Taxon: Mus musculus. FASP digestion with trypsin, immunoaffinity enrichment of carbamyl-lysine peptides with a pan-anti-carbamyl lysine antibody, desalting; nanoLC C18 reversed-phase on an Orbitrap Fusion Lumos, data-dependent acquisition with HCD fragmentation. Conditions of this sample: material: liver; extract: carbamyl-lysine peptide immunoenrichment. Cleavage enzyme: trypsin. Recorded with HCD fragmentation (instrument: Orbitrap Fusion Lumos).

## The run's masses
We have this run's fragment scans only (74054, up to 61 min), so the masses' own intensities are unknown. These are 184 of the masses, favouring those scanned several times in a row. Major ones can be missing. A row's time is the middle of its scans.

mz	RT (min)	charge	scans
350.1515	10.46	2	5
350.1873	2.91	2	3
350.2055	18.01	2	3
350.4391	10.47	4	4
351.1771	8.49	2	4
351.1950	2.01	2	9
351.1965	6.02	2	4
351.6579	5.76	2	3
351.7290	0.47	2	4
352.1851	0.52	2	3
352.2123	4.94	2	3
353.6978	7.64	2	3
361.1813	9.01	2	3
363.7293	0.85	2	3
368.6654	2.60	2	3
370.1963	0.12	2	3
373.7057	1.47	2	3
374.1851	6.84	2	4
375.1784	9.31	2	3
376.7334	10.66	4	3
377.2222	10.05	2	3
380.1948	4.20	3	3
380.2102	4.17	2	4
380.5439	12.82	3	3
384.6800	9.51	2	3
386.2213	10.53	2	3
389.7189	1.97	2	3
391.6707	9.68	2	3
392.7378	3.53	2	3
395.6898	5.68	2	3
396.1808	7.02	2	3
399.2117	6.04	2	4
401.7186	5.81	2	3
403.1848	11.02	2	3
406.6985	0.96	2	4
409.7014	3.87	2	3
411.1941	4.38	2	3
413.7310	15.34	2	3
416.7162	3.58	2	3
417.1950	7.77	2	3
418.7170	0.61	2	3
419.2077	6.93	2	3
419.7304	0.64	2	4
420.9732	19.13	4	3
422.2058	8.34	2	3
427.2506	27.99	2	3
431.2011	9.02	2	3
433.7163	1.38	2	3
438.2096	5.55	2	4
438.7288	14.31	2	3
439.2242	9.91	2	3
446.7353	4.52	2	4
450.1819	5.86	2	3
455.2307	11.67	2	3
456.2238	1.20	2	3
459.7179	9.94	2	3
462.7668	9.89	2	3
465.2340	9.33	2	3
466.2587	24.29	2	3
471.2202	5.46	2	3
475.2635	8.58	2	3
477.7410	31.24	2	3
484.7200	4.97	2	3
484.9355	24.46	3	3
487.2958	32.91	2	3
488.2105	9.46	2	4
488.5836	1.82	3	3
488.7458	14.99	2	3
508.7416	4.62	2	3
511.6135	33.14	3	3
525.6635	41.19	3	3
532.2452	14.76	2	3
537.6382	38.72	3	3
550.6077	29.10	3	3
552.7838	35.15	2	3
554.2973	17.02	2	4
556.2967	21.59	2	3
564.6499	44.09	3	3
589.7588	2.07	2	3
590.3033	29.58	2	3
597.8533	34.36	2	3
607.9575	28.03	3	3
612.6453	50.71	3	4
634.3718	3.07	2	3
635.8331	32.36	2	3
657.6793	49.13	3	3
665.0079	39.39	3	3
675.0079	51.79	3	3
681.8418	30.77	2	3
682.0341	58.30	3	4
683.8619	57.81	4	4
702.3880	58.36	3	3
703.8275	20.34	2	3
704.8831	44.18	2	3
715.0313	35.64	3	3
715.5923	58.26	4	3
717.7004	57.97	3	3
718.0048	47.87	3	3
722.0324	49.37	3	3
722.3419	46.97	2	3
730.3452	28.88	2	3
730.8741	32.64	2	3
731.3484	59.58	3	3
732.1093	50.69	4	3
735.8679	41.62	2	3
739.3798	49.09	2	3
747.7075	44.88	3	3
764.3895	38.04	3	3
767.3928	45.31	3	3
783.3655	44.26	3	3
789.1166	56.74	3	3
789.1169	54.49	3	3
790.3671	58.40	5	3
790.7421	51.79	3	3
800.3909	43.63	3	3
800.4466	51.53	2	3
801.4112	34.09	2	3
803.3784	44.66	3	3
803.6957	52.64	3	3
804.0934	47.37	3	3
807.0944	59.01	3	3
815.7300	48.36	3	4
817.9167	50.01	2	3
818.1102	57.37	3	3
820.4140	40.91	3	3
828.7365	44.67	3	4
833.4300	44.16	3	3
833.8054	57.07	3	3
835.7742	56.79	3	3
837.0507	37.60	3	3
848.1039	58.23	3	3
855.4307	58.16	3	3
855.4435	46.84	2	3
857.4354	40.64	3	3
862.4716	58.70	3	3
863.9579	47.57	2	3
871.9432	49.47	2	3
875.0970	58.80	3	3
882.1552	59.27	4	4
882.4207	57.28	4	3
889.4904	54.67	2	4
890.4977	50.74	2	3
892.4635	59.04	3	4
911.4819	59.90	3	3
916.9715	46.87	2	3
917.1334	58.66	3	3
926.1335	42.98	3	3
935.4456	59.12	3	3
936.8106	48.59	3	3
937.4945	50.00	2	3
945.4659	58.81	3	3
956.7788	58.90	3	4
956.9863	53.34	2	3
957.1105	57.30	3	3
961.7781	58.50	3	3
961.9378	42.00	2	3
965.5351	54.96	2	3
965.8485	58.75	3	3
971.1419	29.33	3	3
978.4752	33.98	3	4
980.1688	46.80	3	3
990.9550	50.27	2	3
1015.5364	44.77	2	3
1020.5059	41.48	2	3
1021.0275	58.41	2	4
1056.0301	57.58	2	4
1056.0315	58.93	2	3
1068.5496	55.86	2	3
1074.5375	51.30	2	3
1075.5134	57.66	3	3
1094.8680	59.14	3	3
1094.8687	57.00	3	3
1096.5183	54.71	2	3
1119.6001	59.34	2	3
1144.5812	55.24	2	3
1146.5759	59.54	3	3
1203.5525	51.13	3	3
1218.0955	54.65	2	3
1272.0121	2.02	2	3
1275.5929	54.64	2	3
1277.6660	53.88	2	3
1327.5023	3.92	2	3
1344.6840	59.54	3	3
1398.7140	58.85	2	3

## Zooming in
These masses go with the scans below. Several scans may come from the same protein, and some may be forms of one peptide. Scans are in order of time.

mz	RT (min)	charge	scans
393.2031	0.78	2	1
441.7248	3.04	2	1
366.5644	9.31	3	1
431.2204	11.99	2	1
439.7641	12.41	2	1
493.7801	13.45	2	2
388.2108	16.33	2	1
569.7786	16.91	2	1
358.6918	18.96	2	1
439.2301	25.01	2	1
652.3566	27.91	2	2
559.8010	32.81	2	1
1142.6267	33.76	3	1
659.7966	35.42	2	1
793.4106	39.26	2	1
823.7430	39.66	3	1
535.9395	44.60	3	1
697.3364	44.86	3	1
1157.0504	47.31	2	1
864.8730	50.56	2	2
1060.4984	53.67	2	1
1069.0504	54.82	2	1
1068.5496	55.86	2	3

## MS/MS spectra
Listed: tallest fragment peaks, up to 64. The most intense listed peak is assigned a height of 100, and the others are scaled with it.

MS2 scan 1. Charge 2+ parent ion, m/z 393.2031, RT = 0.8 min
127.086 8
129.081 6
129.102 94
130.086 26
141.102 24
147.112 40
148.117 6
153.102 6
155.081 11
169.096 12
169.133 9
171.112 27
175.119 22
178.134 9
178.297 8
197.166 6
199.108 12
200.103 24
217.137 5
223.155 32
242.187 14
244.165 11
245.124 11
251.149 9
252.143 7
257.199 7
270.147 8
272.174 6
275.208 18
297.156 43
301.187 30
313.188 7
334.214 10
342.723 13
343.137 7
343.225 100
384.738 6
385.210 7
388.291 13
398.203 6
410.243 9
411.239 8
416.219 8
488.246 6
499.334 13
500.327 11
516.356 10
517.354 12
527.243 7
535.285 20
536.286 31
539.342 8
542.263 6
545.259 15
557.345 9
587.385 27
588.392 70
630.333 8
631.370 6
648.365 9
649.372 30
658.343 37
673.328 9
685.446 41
Annotated peaks: no ion series assigned
Call: not identified

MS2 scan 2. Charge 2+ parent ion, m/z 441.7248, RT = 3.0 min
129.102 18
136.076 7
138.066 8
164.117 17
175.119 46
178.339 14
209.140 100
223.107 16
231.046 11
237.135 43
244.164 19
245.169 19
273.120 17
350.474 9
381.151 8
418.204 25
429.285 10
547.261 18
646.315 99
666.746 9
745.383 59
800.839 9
Annotated peaks: 175.119: y1 +R, 418.204: y4 +GAD, 646.315: y6 +VE, 745.383: y7 +V, 237.135: b2 +HV, 273.120: y2-NH3, 209.140: a2
Call: HVVEGADR (prob. 98%)
Protein: Lipid transferase CIDEB (Cideb, O70303)

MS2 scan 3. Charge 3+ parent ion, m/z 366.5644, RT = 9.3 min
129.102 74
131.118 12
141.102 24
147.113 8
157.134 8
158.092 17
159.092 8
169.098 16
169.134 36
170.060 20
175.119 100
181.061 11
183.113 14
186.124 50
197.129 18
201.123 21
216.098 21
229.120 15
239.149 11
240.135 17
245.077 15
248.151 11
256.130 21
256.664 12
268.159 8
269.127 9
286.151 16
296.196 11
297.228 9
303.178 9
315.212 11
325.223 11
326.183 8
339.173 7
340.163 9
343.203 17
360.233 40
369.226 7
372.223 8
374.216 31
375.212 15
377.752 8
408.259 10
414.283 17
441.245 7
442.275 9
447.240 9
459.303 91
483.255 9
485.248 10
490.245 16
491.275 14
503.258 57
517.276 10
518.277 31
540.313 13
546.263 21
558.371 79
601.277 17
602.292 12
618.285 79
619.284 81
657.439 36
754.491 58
Annotated peaks: 175.119: y1 +R, 360.233: y2 +K[Carbamidomethyl], 459.303: y3 +V, 558.371: y4 +V, 657.439: y5 +V, 754.491: y6 +P, 377.752: y6(2+), 216.098: b2 +SQ, 441.245: b4 +KP, 540.313: b5 +V, 158.092: y1-NH3, 442.275: y3-NH3, 326.183: b3-H2O, 296.196: internal-PVV, 325.223: internal-KPV
Call: SQKPVVVK[Carbamidomethyl]R (prob. 90%)
Protein: Large ribosomal subunit protein eL28 (Rpl28, P41105)

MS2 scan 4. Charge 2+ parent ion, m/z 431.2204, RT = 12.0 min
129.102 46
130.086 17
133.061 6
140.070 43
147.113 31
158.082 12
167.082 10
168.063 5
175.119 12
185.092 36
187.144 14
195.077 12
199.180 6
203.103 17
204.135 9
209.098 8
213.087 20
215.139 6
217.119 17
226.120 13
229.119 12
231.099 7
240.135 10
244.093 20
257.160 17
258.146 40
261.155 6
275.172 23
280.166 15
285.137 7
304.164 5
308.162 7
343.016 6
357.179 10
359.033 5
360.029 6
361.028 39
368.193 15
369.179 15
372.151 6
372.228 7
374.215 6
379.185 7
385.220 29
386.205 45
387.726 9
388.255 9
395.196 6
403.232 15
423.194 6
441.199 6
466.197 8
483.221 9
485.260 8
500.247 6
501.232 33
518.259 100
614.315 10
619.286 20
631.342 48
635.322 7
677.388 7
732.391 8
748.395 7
Annotated peaks: 147.113: y1 +K, 275.172: y2 +Q, 403.232: y3 +Q, 518.259: y4 +D, 631.342: y5 +L, 732.391: y6 +T, 231.099: b2 +ET, 129.102: y1-H2O, 130.086: y1-NH3, 257.160: y2-H2O, 258.146: y2-NH3, 385.220: y3-H2O, 386.205: y3-NH3, 500.247: y4-H2O, 501.232: y4-NH3, 614.315: y5-NH3, 213.087: b2-H2O, 441.199: b4-H2O, 203.103: a2, 187.144: internal-TL-CO, 215.139: internal-TL, 229.119: internal-LD, 244.093: internal-DQ, 357.179: internal-LDQ, 372.151: internal-DQQ
Call: ETLDQQK (prob. 99%)
Protein: Coatomer subunit alpha (Copa, Q8CIE6)

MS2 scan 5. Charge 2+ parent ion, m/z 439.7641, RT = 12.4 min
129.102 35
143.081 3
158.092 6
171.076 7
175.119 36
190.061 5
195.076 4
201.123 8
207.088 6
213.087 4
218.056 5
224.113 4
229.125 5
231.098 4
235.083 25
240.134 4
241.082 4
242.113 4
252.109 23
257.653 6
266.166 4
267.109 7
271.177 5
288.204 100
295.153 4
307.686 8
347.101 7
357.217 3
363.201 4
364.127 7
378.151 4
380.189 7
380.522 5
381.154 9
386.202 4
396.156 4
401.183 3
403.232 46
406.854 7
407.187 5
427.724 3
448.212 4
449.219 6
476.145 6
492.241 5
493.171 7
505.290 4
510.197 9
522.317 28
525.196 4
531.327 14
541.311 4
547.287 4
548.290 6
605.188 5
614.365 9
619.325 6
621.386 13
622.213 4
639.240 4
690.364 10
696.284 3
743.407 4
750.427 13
Annotated peaks: 175.119: y1 +R, 522.317: y4 +PIH, 621.386: y5 +V, 750.427: y6 +E, 357.217: b3 +KEV, 158.092: y1-NH3, 295.153: y2-NH3, 505.290: y4-NH3, 240.134: b2-H2O
Call: KEVPIHR (prob. 98%)
Protein: Staphylococcal nuclease domain-containing protein 1 (Snd1, Q78PY7)

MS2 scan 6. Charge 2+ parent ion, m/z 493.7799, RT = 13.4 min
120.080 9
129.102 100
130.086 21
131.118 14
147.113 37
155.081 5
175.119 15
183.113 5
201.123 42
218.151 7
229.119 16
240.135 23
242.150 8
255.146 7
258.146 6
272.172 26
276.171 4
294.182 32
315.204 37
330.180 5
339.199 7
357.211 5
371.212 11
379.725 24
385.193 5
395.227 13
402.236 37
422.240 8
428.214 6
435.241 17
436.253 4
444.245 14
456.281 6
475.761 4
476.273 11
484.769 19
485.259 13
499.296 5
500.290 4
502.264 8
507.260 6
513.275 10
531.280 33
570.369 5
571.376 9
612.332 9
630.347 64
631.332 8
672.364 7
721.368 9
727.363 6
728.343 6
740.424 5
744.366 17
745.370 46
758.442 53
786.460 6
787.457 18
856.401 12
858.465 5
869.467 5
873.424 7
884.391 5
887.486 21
Annotated peaks: 147.113: y1 +K, 218.151: y2 +A, 315.204: y3 +P, 402.236: y4 +S, 531.280: y5 +E, 630.347: y6 +V, 758.442: y7 +K, 379.725: y7(2+), 887.486: y8 +E, 444.245: y8(2+), 229.119: b2 +VE, 357.211: b3 +K, 456.281: b4 +V, 672.364: b6 +ES, 129.102: y1-H2O, 130.086: y1-NH3, 513.275: y5-H2O, 612.332: y6-H2O, 740.424: y7-H2O, 371.212: y7-NH3(2+), 869.467: y8-H2O, 435.241: y8-H2O(2+), 339.199: b3-H2O, 201.123: a2, 484.769: precursor-H2O(2+), 240.135: internal-EK-H2O, 258.146: internal-EK
Call: VEKVESPAK (prob. 99%)
Protein: Staphylococcal nuclease domain-containing protein 1 (Snd1, Q78PY7)

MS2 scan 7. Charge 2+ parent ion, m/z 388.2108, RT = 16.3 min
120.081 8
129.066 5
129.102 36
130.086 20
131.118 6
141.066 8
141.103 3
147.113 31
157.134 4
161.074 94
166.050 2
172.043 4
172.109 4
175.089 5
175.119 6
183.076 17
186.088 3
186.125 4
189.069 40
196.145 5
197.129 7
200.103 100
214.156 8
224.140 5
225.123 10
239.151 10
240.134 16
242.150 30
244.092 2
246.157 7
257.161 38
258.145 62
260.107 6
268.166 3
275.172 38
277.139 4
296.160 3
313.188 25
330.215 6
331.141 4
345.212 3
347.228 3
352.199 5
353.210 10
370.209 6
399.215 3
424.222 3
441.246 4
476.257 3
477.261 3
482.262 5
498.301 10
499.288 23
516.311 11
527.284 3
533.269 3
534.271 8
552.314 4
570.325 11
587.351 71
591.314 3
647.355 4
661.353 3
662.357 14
Annotated peaks: 147.113: y1 +K, 275.172: y2 +Q, 534.271: y5 +AGM, 647.355: y6 +I, 242.150: b2 +QI, 313.188: b3 +A, 370.209: b4 +G, 129.102: y1-H2O, 130.086: y1-NH3, 257.161: y2-H2O, 258.145: y2-NH3, 224.140: b2-H2O, 225.123: b2-NH3, 296.160: b3-NH3, 352.199: b4-H2O, 214.156: a2, 260.107: internal-AGM
Call: QIAGMQK (prob. 95%)
Protein: PTB domain-containing engulfment adapter protein 1 (Gulp1, Q8K2A1)

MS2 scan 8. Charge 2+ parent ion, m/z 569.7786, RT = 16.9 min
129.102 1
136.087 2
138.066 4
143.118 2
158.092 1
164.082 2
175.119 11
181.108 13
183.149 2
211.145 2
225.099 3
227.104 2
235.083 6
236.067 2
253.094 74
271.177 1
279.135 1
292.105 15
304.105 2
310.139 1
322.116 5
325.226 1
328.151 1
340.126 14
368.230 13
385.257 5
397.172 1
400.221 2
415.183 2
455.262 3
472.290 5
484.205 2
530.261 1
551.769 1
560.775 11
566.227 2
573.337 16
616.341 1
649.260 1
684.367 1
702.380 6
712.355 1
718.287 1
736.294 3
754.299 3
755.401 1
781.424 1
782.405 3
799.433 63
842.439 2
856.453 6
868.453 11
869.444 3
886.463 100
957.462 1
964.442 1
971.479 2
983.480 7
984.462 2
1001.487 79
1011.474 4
Annotated peaks: 175.119: y1 +R, 385.257: y3 +PI, 472.290: y4 +S, 573.337: y5 +T, 702.380: y6 +E, 799.433: y7 +P, 400.221: y7(2+), 886.463: y8 +S, 1001.487: y9 +D, 253.094: b2 +HD, 340.126: b3 +S, 566.227: b5 +PE, 754.299: b7 +TS, 964.442: b9 +PI, 158.092: y1-NH3, 271.177: y2-NH3, 368.230: y3-NH3, 455.262: y4-NH3, 684.367: y6-H2O, 781.424: y7-H2O, 782.405: y7-NH3, 868.453: y8-H2O, 869.444: y8-NH3, 983.480: y9-H2O, 984.462: y9-NH3, 235.083: b2-H2O, 322.116: b3-H2O, 649.260: b6-H2O, 736.294: b7-H2O, 225.099: a2, 560.775: precursor-H2O(2+), 183.149: internal-PI-CO, 211.145: internal-PI, 227.104: internal-PE, 310.139: internal-PET-H2O, 328.151: internal-PET, 415.183: internal-SPET
Call: HDSPETSPIR (prob. 99%)
Protein: Carboxylic ester hydrolase (Ces2g, E9PV38)

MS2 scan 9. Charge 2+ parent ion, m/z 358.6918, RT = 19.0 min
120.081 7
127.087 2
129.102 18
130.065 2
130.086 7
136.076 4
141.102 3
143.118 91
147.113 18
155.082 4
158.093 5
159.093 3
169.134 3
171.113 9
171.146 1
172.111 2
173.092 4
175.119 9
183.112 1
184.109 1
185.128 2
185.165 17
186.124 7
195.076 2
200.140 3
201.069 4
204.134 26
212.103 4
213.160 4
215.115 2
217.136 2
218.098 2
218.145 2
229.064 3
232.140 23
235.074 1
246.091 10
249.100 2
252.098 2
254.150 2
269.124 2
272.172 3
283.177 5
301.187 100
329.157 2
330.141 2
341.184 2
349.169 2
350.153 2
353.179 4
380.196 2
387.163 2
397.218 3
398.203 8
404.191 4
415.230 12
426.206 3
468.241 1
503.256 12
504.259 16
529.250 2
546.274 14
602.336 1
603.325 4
Annotated peaks: 147.113: y1 +K, 204.134: y2 +G, 301.187: y3 +P, 415.230: y4 +N, 546.274: y5 +M, 171.113: b2 +GL, 129.102: y1-H2O, 130.086: y1-NH3, 186.124: y2-H2O, 283.177: y3-H2O, 397.218: y4-H2O, 398.203: y4-NH3, 143.118: a2, 127.087: internal-PG-CO, 155.082: internal-PG, 184.109: internal-NP-CO, 212.103: internal-NP, 246.091: internal-MN, 269.124: internal-NPG
Call: GLMNPGK (prob. 99%)
Protein: Probable D-lactate dehydrogenase, mitochondrial (Ldhd, Q7TNG8)

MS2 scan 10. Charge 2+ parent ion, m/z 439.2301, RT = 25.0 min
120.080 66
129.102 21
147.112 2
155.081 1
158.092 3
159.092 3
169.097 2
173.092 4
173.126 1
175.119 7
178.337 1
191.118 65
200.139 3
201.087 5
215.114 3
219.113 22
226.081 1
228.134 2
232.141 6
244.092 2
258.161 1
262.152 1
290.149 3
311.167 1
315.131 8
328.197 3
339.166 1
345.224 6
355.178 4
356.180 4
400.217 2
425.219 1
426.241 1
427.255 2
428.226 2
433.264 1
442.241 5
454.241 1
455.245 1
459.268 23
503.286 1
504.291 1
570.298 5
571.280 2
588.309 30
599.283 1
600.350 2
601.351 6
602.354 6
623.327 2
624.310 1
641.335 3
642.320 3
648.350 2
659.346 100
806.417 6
Annotated peaks: 175.119: y1 +R, 232.141: y2 +G, 345.224: y3 +L, 459.268: y4 +N, 588.309: y5 +E, 659.346: y6 +A, 806.417: y7 +F, 219.113: b2 +AF, 290.149: b3 +A, 158.092: y1-NH3, 215.114: y2-NH3, 328.197: y3-NH3, 442.241: y4-NH3, 570.298: y5-H2O, 571.280: y5-NH3, 641.335: y6-H2O, 642.320: y6-NH3, 191.118: a2, 262.152: a3, 173.092: internal-AE-CO, 200.139: internal-NL-CO, 201.087: internal-AE, 226.081: internal-EN-H2O, 228.134: internal-NL, 244.092: internal-EN, 315.131: internal-AEN, 120.080: F immonium
Call: AFAENLGR (prob. 99%)
Protein: Probable D-lactate dehydrogenase, mitochondrial (Ldhd, Q7TNG8)

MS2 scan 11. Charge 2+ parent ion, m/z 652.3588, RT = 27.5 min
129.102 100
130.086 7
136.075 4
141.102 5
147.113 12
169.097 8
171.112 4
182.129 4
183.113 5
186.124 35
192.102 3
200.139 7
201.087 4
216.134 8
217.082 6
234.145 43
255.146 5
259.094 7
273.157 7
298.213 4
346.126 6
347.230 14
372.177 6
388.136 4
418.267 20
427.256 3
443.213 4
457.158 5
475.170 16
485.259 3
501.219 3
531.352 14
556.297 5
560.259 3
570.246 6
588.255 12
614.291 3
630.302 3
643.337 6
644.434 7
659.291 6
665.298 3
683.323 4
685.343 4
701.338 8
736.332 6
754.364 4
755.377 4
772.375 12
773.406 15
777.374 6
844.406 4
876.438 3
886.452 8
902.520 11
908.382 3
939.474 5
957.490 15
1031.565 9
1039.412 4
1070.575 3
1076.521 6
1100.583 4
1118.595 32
Annotated peaks: 147.113: y1 +K, 234.145: y2 +S, 347.230: y3 +I, 418.267: y4 +A, 531.352: y5 +L, 644.434: y6 +I, 902.520: y8 +EE, 1031.565: y9 +E, 1118.595: y10 +S, 186.124: b2 +GK, 273.157: b3 +S, 886.452: b8, 957.490: b9 +A, 1070.575: b10 +I, 129.102: y1-H2O, 130.086: y1-NH3, 216.134: y2-H2O, 1100.583: y10-H2O, 169.097: b2-NH3, 255.146: b3-H2O, 939.474: b9-H2O, 217.082: internal-SE, 259.094: internal-EE, 298.213: internal-ILA, 346.126: internal-SEE, 372.177: internal-EEI, 388.136: internal-EEE, 427.256: internal-EILA, 475.170: internal-SEEE, 485.259: internal-EEIL, 501.219: internal-EEEI
Call: GKSEEEILAISK (prob. 99%)
Protein: Carboxylic ester hydrolase (Ces2g, E9PV38)

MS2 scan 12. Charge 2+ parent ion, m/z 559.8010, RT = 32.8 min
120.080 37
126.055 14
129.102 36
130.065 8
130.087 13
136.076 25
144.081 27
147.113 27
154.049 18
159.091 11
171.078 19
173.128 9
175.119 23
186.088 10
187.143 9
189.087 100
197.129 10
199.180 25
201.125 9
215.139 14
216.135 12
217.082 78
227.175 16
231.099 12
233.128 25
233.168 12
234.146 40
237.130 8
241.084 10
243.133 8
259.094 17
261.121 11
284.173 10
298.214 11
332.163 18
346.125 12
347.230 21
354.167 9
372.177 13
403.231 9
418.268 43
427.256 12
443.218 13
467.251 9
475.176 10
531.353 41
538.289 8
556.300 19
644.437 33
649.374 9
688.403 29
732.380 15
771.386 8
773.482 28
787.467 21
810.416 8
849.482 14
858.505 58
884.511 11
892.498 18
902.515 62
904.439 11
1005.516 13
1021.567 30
Compared with scan 11, this peptide measures about 185.12 Da lighter. The peaks in common include scan 11's y1, y2, y3, y4, y5, y6 and y8.
Annotated peaks: 147.113: y1 +K, 234.146: y2 +S, 347.230: y3 +I, 418.268: y4 +A, 531.353: y5 +L, 644.437: y6 +I, 773.482: y7 +E, 902.515: y8 +E, 217.082: b2 +SE, 346.125: b3 +E, 129.102: y1-H2O, 130.087: y1-NH3, 216.135: y2-H2O, 884.511: y8-H2O, 189.087: a2, 173.128: internal-IS-CO, 199.180: internal-IL-CO, 201.125: internal-IS, 215.139: internal-EI-CO, 227.175: internal-IL, 231.099: internal-EE-CO, 241.084: internal-EE-H2O, 243.133: internal-EI, 259.094: internal-EE, 298.214: internal-ILA, 354.167: internal-EEI-H2O, 372.177: internal-EEI, 427.256: internal-EILA
Call: SEEEILAISK (prob. 99%)
Protein: Carboxylic ester hydrolase (Ces2g, E9PV38)

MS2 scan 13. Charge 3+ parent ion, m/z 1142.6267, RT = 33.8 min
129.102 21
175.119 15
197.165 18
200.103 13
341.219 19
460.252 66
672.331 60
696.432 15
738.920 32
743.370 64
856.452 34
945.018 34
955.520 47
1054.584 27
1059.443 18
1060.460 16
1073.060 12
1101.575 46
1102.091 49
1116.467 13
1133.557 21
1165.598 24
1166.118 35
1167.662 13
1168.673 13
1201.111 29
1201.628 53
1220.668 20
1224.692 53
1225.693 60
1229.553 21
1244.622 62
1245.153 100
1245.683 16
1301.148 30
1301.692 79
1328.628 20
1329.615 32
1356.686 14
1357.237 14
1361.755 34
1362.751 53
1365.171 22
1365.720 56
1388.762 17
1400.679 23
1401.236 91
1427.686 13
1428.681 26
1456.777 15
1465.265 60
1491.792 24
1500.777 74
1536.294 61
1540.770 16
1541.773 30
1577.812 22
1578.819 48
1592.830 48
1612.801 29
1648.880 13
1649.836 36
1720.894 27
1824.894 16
Annotated peaks: 175.119: y1 +R, 738.920: y14(2+), 945.018: y18(2+), 1073.060: y21(2+) +GAQ, 1101.575: y22(2+) +G, 1166.118: y23(2+) +Q[Deamidated], 1201.628: y24(2+) +A, 1245.153: y25(2+) +S, 1301.692: y26(2+) +L, 1365.720: y27(2+) +Q, 1401.236: y28(2+) +A, 1465.265: y29(2+) +Q, 1500.777: y30(2+) +A, 1536.294: y31(2+) +A, 1592.830: y32(2+) +L, 696.432: b7, 1224.692: b12, 1220.668: y11-NH3, 1388.762: y13-NH3, 1356.686: y27-H2O(2+), 1491.792: y30-H2O(2+), 200.103: internal-AQ, 1225.693: b12+i
Call: KILAAQAQLSAQ[Deamidated]GGAQPSVEAPAPPRPTATQLTR (prob. 80%); alternatively KILAAQAQLSAQGGAQ[Deamidated]PSVEAPAPPRPTATQLTR (prob. 5%)
Protein: Mitochondrial glutamate carrier 1 (Slc25a22, Q9D6M3)

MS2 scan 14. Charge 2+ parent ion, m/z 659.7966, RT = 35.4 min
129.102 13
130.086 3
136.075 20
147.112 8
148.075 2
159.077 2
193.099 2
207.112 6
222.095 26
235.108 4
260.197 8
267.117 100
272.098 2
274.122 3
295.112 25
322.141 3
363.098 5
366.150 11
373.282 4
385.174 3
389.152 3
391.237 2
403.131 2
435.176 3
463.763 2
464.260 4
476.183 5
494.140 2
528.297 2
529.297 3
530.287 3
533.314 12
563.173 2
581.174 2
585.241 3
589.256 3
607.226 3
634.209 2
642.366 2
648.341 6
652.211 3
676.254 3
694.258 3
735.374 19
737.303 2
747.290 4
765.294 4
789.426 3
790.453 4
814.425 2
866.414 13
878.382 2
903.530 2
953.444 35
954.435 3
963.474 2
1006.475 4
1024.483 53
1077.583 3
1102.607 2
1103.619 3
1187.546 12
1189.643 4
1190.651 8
Annotated peaks: 147.112: y1 +K, 260.197: y2 +I, 373.282: y3 +L, 533.314: y4 +C[Carbamidomethyl], 648.341: y5 +D, 735.374: y6 +S, 866.414: y7 +M, 953.444: y8 +S, 1024.483: y9 +A, 1187.546: y10 +Y, 295.112: b2 +MY, 366.150: b3 +A, 129.102: y1-H2O, 130.086: y1-NH3, 1006.475: y9-H2O, 267.117: a2, 159.077: internal-AS, 207.112: internal-YA-CO, 235.108: internal-YA, 274.122: internal-C[Carbamidomethyl]L, 322.141: internal-YAS, 363.098: internal-SDC[Carbamidomethyl], 389.152: internal-DC[Carbamidomethyl]L, 476.183: internal-SDC[Carbamidomethyl]L, 494.140: internal-MSDC[Carbamidomethyl], 136.075: Y immonium
Call: MYASMSDC[Carbamidomethyl]LIK (prob. 99%)
Protein: Mitochondrial glutamate carrier 1 (Slc25a22, Q9D6M3)

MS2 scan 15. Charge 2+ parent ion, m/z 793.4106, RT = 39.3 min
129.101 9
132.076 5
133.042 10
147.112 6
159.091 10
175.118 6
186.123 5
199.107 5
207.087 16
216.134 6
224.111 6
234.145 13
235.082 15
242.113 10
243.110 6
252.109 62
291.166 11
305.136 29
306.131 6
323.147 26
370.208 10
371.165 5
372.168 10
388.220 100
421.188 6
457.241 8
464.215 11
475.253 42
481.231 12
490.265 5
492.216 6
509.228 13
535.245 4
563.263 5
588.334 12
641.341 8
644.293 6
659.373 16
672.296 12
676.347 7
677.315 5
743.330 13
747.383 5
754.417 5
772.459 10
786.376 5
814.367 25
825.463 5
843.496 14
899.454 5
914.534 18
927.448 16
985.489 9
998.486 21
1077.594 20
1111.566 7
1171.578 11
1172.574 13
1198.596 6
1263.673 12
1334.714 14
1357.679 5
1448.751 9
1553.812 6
Annotated peaks: 147.112: y1 +K, 234.145: y2 +S, 291.166: y3 +G, 388.220: y4 +P, 475.253: y5 +S, 588.334: y6 +L, 659.373: y7 +A, 772.459: y8 +L, 843.496: y9 +A, 914.534: y10 +A, 1077.594: y11 +Y, 1263.673: y12 +W, 1334.714: y13 +A, 1448.751: y14 +N, 252.109: b2 +HN, 323.147: b3 +A, 509.228: b4 +W, 672.296: b5 +Y, 743.330: b6 +A, 814.367: b7 +A, 927.448: b8 +L, 998.486: b9 +A, 1111.566: b10 +L, 1198.596: b11 +S, 129.101: y1-H2O, 216.134: y2-H2O, 370.208: y4-H2O, 457.241: y5-H2O, 235.082: b2-NH3, 305.136: b3-H2O, 224.111: a2, 481.231: a4, 644.293: a5, 899.454: a8, 242.113: internal-SPG, 372.168: internal-NAW, 421.188: internal-AWY, 159.091: W immonium
Call: HNAWYAALALSPGSK (prob. 99%)
Protein: Probable D-lactate dehydrogenase, mitochondrial (Ldhd, Q7TNG8)

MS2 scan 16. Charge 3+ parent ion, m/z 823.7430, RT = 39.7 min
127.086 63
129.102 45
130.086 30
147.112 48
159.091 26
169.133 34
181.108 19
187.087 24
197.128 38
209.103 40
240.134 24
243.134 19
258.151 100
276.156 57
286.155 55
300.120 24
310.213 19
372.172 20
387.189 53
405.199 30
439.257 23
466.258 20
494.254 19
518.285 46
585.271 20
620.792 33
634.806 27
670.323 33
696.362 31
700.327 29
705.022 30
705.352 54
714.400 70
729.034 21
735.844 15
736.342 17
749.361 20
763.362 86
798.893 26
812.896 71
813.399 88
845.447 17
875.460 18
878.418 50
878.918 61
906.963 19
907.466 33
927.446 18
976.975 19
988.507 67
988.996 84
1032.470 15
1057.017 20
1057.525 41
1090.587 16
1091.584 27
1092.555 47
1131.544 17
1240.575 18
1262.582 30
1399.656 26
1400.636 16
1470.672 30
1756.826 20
Annotated peaks: 147.112: y1 +K, 276.156: y2 +E, 405.199: y3 +E, 518.285: y4 +L, 714.400: y6 +PV, 845.447: y7 +M, 906.963: y15(2+), 988.507: y16(2+) +Y, 1057.017: y17(2+) +H, 705.022: y17(3+), 1092.555: y18(2+) +A, 286.155: b2 +VW, 494.254: b4 +AH, 763.362: b12(2+), 812.896: b13(2+) +V, 878.418: b14(2+) +M, 129.102: y1-H2O, 130.086: y1-NH3, 258.151: y2-H2O, 387.189: y3-H2O, 466.258: a4, 310.213: internal-PVL, 439.257: internal-PVLE, 159.091: W immonium, 705.352: y17(3+)+i, 813.399: b13(2+)+i, 878.918: b14(2+)+i, 907.466: y15(2+)+i, 1057.525: y17(2+)+i
Call: VWAHYEERPVEEVMPVLEEK (prob. 99%)
Protein: Staphylococcal nuclease domain-containing protein 1 (Snd1, Q78PY7)

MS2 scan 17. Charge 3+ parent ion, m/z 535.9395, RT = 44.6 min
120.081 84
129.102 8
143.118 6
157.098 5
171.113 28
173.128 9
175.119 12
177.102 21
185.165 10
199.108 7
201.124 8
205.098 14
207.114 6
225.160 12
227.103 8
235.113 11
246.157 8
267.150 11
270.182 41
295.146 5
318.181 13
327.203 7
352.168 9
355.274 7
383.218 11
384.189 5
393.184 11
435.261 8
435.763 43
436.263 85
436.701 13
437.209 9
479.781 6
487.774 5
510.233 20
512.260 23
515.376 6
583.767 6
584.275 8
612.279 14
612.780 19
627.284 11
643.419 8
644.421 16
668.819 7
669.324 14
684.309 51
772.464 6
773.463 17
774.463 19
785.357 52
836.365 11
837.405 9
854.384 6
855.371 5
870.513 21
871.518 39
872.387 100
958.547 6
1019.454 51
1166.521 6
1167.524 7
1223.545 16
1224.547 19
Annotated peaks: 175.119: y1 +R, 246.157: y2 +A, 383.218: y3 +H, 512.260: y4 +E, 627.284: y5 +D, 684.309: y6 +G, 785.357: y7 +T, 393.184: y7(2+), 872.387: y8 +S, 436.701: y8(2+), 1019.454: y9 +F, 510.233: y9(2+), 1166.521: y10 +F, 583.767: y10(2+), 1223.545: y11 +G, 612.279: y11(2+), 668.819: y12(2+) +L, 171.113: b2 +LG, 270.182: b3 +V, 854.384: y8-H2O, 855.371: y8-NH3, 143.118: a2, 129.102: internal-GV-CO, 157.098: internal-GV, 177.102: internal-GF-CO, 205.098: internal-GF, 267.150: internal-FF-CO, 295.146: internal-FF, 318.181: internal-LGF, 327.203: internal-GVLG, 352.168: internal-GFF, 120.081: F immonium, 612.780: y11(2+)+i, 1167.524: y10+i, 1224.547: y11+i
Call: LGVLGFFSTGDEHAR (prob. 99%)
Protein: Carboxylic ester hydrolase (Ces2g, E9PV38)

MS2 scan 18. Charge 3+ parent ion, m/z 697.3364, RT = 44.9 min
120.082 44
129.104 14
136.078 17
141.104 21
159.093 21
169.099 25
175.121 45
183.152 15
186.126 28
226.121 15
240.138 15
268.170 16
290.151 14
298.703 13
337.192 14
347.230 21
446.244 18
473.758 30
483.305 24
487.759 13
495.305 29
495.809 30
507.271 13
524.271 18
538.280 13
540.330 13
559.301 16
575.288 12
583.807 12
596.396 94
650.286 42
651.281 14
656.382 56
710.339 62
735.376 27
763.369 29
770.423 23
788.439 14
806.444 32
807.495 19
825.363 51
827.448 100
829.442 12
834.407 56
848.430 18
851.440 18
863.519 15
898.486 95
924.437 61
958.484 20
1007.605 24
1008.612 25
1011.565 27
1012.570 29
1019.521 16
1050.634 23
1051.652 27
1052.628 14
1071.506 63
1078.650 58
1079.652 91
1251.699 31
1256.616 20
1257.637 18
Annotated peaks: 175.121: y1 +R, 524.271: y3 +WY, 710.339: y5 +GE, 825.363: y6 +D, 924.437: y7 +V, 1071.506: y8 +F, 1256.616: y9 +K[Carbamidomethyl], 650.286: b5, 763.369: b6 +I, 834.407: b7 +A, 1019.521: b8 +K[Carbamidomethyl], 583.807: b9(2+) +F, 575.288: b9-NH3(2+), 735.376: a6, 120.082: F immonium, 136.078: Y immonium, 159.093: W immonium
Call: RGEFC[Carbamidomethyl]IAK[Carbamidomethyl]FVDGEWYR (prob. 90%)
Protein: Staphylococcal nuclease domain-containing protein 1 (Snd1, Q78PY7)

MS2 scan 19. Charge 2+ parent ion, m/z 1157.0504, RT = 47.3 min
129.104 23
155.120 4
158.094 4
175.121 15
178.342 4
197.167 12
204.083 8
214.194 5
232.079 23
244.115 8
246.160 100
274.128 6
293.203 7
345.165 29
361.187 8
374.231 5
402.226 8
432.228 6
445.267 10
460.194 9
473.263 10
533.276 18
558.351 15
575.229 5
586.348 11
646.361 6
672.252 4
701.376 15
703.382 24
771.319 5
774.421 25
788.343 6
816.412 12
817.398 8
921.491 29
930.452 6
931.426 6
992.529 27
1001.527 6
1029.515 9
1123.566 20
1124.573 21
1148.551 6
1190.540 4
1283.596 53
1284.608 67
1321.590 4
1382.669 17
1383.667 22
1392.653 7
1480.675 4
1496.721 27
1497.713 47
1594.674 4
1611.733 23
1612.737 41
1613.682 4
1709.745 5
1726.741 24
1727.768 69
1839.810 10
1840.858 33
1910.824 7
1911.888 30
Annotated peaks: 175.121: y1 +R, 246.160: y2 +A, 361.187: y3 +D, 432.228: y4 +A, 533.276: y5 +T, 646.361: y6 +L, 703.382: y7 +G, 774.421: y8 +A, 921.491: y9 +F, 992.529: y10 +A, 1123.566: y11 +M, 1283.596: y12 +C[Carbamidomethyl], 1382.669: y13 +V, 1496.721: y14 +N, 1611.733: y15 +D, 402.226: b3 +KIC[Carbamidomethyl], 473.263: b4 +A, 586.348: b5 +L, 701.376: b6 +D, 816.412: b7 +D, 930.452: b8 +N, 1029.515: b9 +V, 158.094: y1-NH3, 1709.745: y16-NH3, 214.194: a2, 374.231: a3, 445.267: a4, 558.351: a5, 1001.527: a9, 204.083: internal-C[Carbamidomethyl]A-CO, 232.079: internal-C[Carbamidomethyl]A, 274.128: internal-IC[Carbamidomethyl], 345.165: internal-IC[Carbamidomethyl]A, 460.194: internal-C[Carbamidomethyl]ALD, 1124.573: y11+i, 1284.608: y12+i, 1383.667: y13+i, 1497.713: y14+i, 1612.737: y15+i
Call: KIC[Carbamidomethyl]ALDDNVC[Carbamidomethyl]MAFAGLTADAR as its M+1 isotope (prob. 90%)
Protein: Proteasome subunit alpha type-7 (Psma7, Q9Z2U0)

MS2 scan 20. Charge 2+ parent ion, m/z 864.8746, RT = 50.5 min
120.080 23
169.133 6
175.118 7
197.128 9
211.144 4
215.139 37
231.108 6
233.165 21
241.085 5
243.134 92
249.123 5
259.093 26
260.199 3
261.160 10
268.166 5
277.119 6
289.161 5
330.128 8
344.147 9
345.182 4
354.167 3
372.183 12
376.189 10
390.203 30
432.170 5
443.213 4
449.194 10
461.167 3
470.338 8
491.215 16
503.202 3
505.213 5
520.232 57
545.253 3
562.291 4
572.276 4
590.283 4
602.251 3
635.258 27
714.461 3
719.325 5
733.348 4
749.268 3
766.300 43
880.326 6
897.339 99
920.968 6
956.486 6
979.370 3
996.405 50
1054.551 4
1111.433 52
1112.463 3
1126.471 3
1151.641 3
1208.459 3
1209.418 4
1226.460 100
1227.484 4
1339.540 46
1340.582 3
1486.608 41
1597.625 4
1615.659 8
Annotated peaks: 175.118: y1 +R, 289.161: y2 +N, 449.194: y3 +C[Carbamidomethyl], 520.232: y4 +A, 635.258: y5 +D, 766.300: y6 +M, 897.339: y7 +M, 996.405: y8 +V, 1111.433: y9 +D, 1226.460: y10 +D, 1339.540: y11 +L, 1486.608: y12 +F, 1615.659: y13 +E, 243.134: b2 +IE, 390.203: b3 +F, 733.348: b6 +LDD, 432.170: y3-NH3, 503.202: y4-NH3, 749.268: y6-NH3, 979.370: y8-NH3, 1208.459: y10-H2O, 215.139: a2, 233.165: internal-FL-CO, 249.123: internal-EF-CO, 261.160: internal-FL, 277.119: internal-EF, 330.128: internal-DDV, 344.147: internal-LDD, 376.189: internal-FLD, 443.213: internal-LDDV, 491.215: internal-FLDD, 120.080: F immonium
Call: IEFLDDVMMDAC[Carbamidomethyl]NR (prob. 99%)
Protein: Probable D-lactate dehydrogenase, mitochondrial (Ldhd, Q7TNG8)

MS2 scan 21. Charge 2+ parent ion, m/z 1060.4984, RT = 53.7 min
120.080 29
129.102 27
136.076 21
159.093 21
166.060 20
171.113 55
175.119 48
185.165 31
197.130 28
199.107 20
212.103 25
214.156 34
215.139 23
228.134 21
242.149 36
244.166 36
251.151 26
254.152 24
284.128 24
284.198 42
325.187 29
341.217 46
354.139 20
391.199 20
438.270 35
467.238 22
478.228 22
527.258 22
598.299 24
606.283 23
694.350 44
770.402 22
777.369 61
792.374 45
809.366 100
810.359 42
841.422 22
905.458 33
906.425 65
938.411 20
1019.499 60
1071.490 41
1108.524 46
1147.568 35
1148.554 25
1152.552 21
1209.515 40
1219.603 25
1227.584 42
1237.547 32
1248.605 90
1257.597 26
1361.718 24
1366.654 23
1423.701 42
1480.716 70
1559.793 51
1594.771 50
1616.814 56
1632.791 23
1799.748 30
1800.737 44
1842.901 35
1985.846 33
Annotated peaks: no ion series assigned
Call: no reliable match

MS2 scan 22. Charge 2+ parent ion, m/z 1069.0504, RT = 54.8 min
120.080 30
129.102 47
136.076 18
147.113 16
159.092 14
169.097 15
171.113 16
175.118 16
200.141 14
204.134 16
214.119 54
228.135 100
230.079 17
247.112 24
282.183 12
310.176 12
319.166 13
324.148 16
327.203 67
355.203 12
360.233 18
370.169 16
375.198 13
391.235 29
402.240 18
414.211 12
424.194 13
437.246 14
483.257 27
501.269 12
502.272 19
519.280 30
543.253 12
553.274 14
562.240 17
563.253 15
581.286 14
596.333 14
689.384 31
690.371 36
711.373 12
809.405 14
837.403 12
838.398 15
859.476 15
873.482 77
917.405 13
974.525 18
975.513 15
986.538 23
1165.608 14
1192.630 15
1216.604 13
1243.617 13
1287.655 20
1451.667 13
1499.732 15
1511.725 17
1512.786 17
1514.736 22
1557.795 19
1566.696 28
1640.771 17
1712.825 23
Annotated peaks: 147.113: y1 +K, 204.134: y2 +G, 319.166: y3 +D, 519.280: y5 +SL, 689.384: y7 +GI, 859.476: y9 +GI, 974.525: y10 +N[Deamidated], 1192.630: y12 +FA, 1511.725: y15 +GFD, 1640.771: y16 +E, 228.135: b2 +VQ, 327.203: b3 +V, 129.102: y1-H2O, 501.269: y5-H2O, 310.176: b3-NH3, 200.141: a2, 120.080: F immonium
Call: VQVVAEGFDFAN[Deamidated]GIGISLDGK (prob. 90%)
Protein: Serum paraoxonase/arylesterase 1 (Pon1, P52430)

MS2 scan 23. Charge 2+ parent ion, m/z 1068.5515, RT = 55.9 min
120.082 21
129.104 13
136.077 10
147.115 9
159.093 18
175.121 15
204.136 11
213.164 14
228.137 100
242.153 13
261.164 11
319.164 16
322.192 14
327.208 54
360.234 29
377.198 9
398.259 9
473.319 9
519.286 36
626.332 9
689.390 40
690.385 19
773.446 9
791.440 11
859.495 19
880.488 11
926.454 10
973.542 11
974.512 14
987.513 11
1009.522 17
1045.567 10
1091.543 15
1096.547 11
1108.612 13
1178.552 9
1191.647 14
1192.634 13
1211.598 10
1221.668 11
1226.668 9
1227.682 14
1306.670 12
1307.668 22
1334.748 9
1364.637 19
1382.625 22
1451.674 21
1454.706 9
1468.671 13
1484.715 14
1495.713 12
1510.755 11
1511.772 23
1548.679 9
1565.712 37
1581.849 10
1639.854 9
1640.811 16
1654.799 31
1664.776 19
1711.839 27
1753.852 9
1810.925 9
Relative to scan 22, this peptide measures about 1.00 Da lighter. The peaks in common include that scan's b2, b3, y1, y2, y3, y5, y7 and y9. Moved by the same mass: that scan's y10 to 973.542, y12 to 1191.647, y15 to 1510.755.
Annotated peaks: 147.115: y1 +K, 204.136: y2 +G, 319.164: y3 +D, 519.286: y5 +SL, 689.390: y7 +GI, 859.495: y9 +GI, 973.542: y10 +N, 1191.647: y12 +FA, 1306.670: y13 +D, 1510.755: y15 +GF, 228.137: b2 +VQ, 327.208: b3 +V, 129.104: y1-H2O, 120.082: F immonium
Call: VQVVAEGFDFANGIGISLDGK (prob. 99%)
Protein: Serum paraoxonase/arylesterase 1 (Pon1, P52430)

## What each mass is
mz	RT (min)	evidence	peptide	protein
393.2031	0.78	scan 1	unknown	-
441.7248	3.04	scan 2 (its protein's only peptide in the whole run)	HVVEGADR	Cideb (rests on one peptide)
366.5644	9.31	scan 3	SQKPVVVK[Carbamidomethyl]R	Rpl28
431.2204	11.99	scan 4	ETLDQQK	Copa
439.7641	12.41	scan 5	KEVPIHR	Snd1
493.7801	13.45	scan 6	VEKVESPAK	Snd1
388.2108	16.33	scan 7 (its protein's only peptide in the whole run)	QIAGMQK	Gulp1 (rests on one peptide)
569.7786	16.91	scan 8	HDSPETSPIR	Ces2g
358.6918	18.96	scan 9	GLMNPGK	Ldhd
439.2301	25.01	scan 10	AFAENLGR	Ldhd
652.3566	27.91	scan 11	GKSEEEILAISK	Ces2g
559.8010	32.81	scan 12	SEEEILAISK	Ces2g
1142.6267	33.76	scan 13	KILAAQAQLSAQ[Deamidated]GGAQPSVEAPAPPRPTATQLTR (site uncertain)	Slc25a22
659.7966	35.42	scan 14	MYASMSDC[Carbamidomethyl]LIK	Slc25a22
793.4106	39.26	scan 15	HNAWYAALALSPGSK	Ldhd
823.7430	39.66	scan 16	VWAHYEERPVEEVMPVLEEK	Snd1
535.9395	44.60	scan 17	LGVLGFFSTGDEHAR	Ces2g
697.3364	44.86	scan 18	RGEFC[Carbamidomethyl]IAK[Carbamidomethyl]FVDGEWYR	Snd1
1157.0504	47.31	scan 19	KIC[Carbamidomethyl]ALDDNVC[Carbamidomethyl]MAFAGLTADAR as its M+1 isotope	Psma7
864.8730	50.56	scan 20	IEFLDDVMMDAC[Carbamidomethyl]NR	Ldhd
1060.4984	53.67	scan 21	unknown	-
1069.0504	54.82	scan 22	VQVVAEGFDFAN[Deamidated]GIGISLDGK	Pon1
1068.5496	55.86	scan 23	VQVVAEGFDFANGIGISLDGK	Pon1

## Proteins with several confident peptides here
- Scans 5, 6, 16 and 18: 4 peptides of Staphylococcal nuclease domain-containing protein 1 (Snd1, Q78PY7). These scans cover residues 497-503, 657-676, 732-747 and 750-758 of its 910 residues.
- Scans 8, 11, 12 and 17: 4 peptides of Carboxylic ester hydrolase (Ces2g, E9PV38). These scans cover residues 27-36, 180-194 and 295-306 of its 560 residues.
- Scans 9, 10, 15 and 20: 4 peptides of Probable D-lactate dehydrogenase, mitochondrial (Ldhd, Q7TNG8). These scans cover residues 276-289, 348-362, 423-430 and 476-482 of its 484 residues.
- Scans 13 and 14: 2 peptides of Mitochondrial glutamate carrier 1 (Slc25a22, Q9D6M3). These scans cover residues 45-55 and 142-175 of its 323 residues.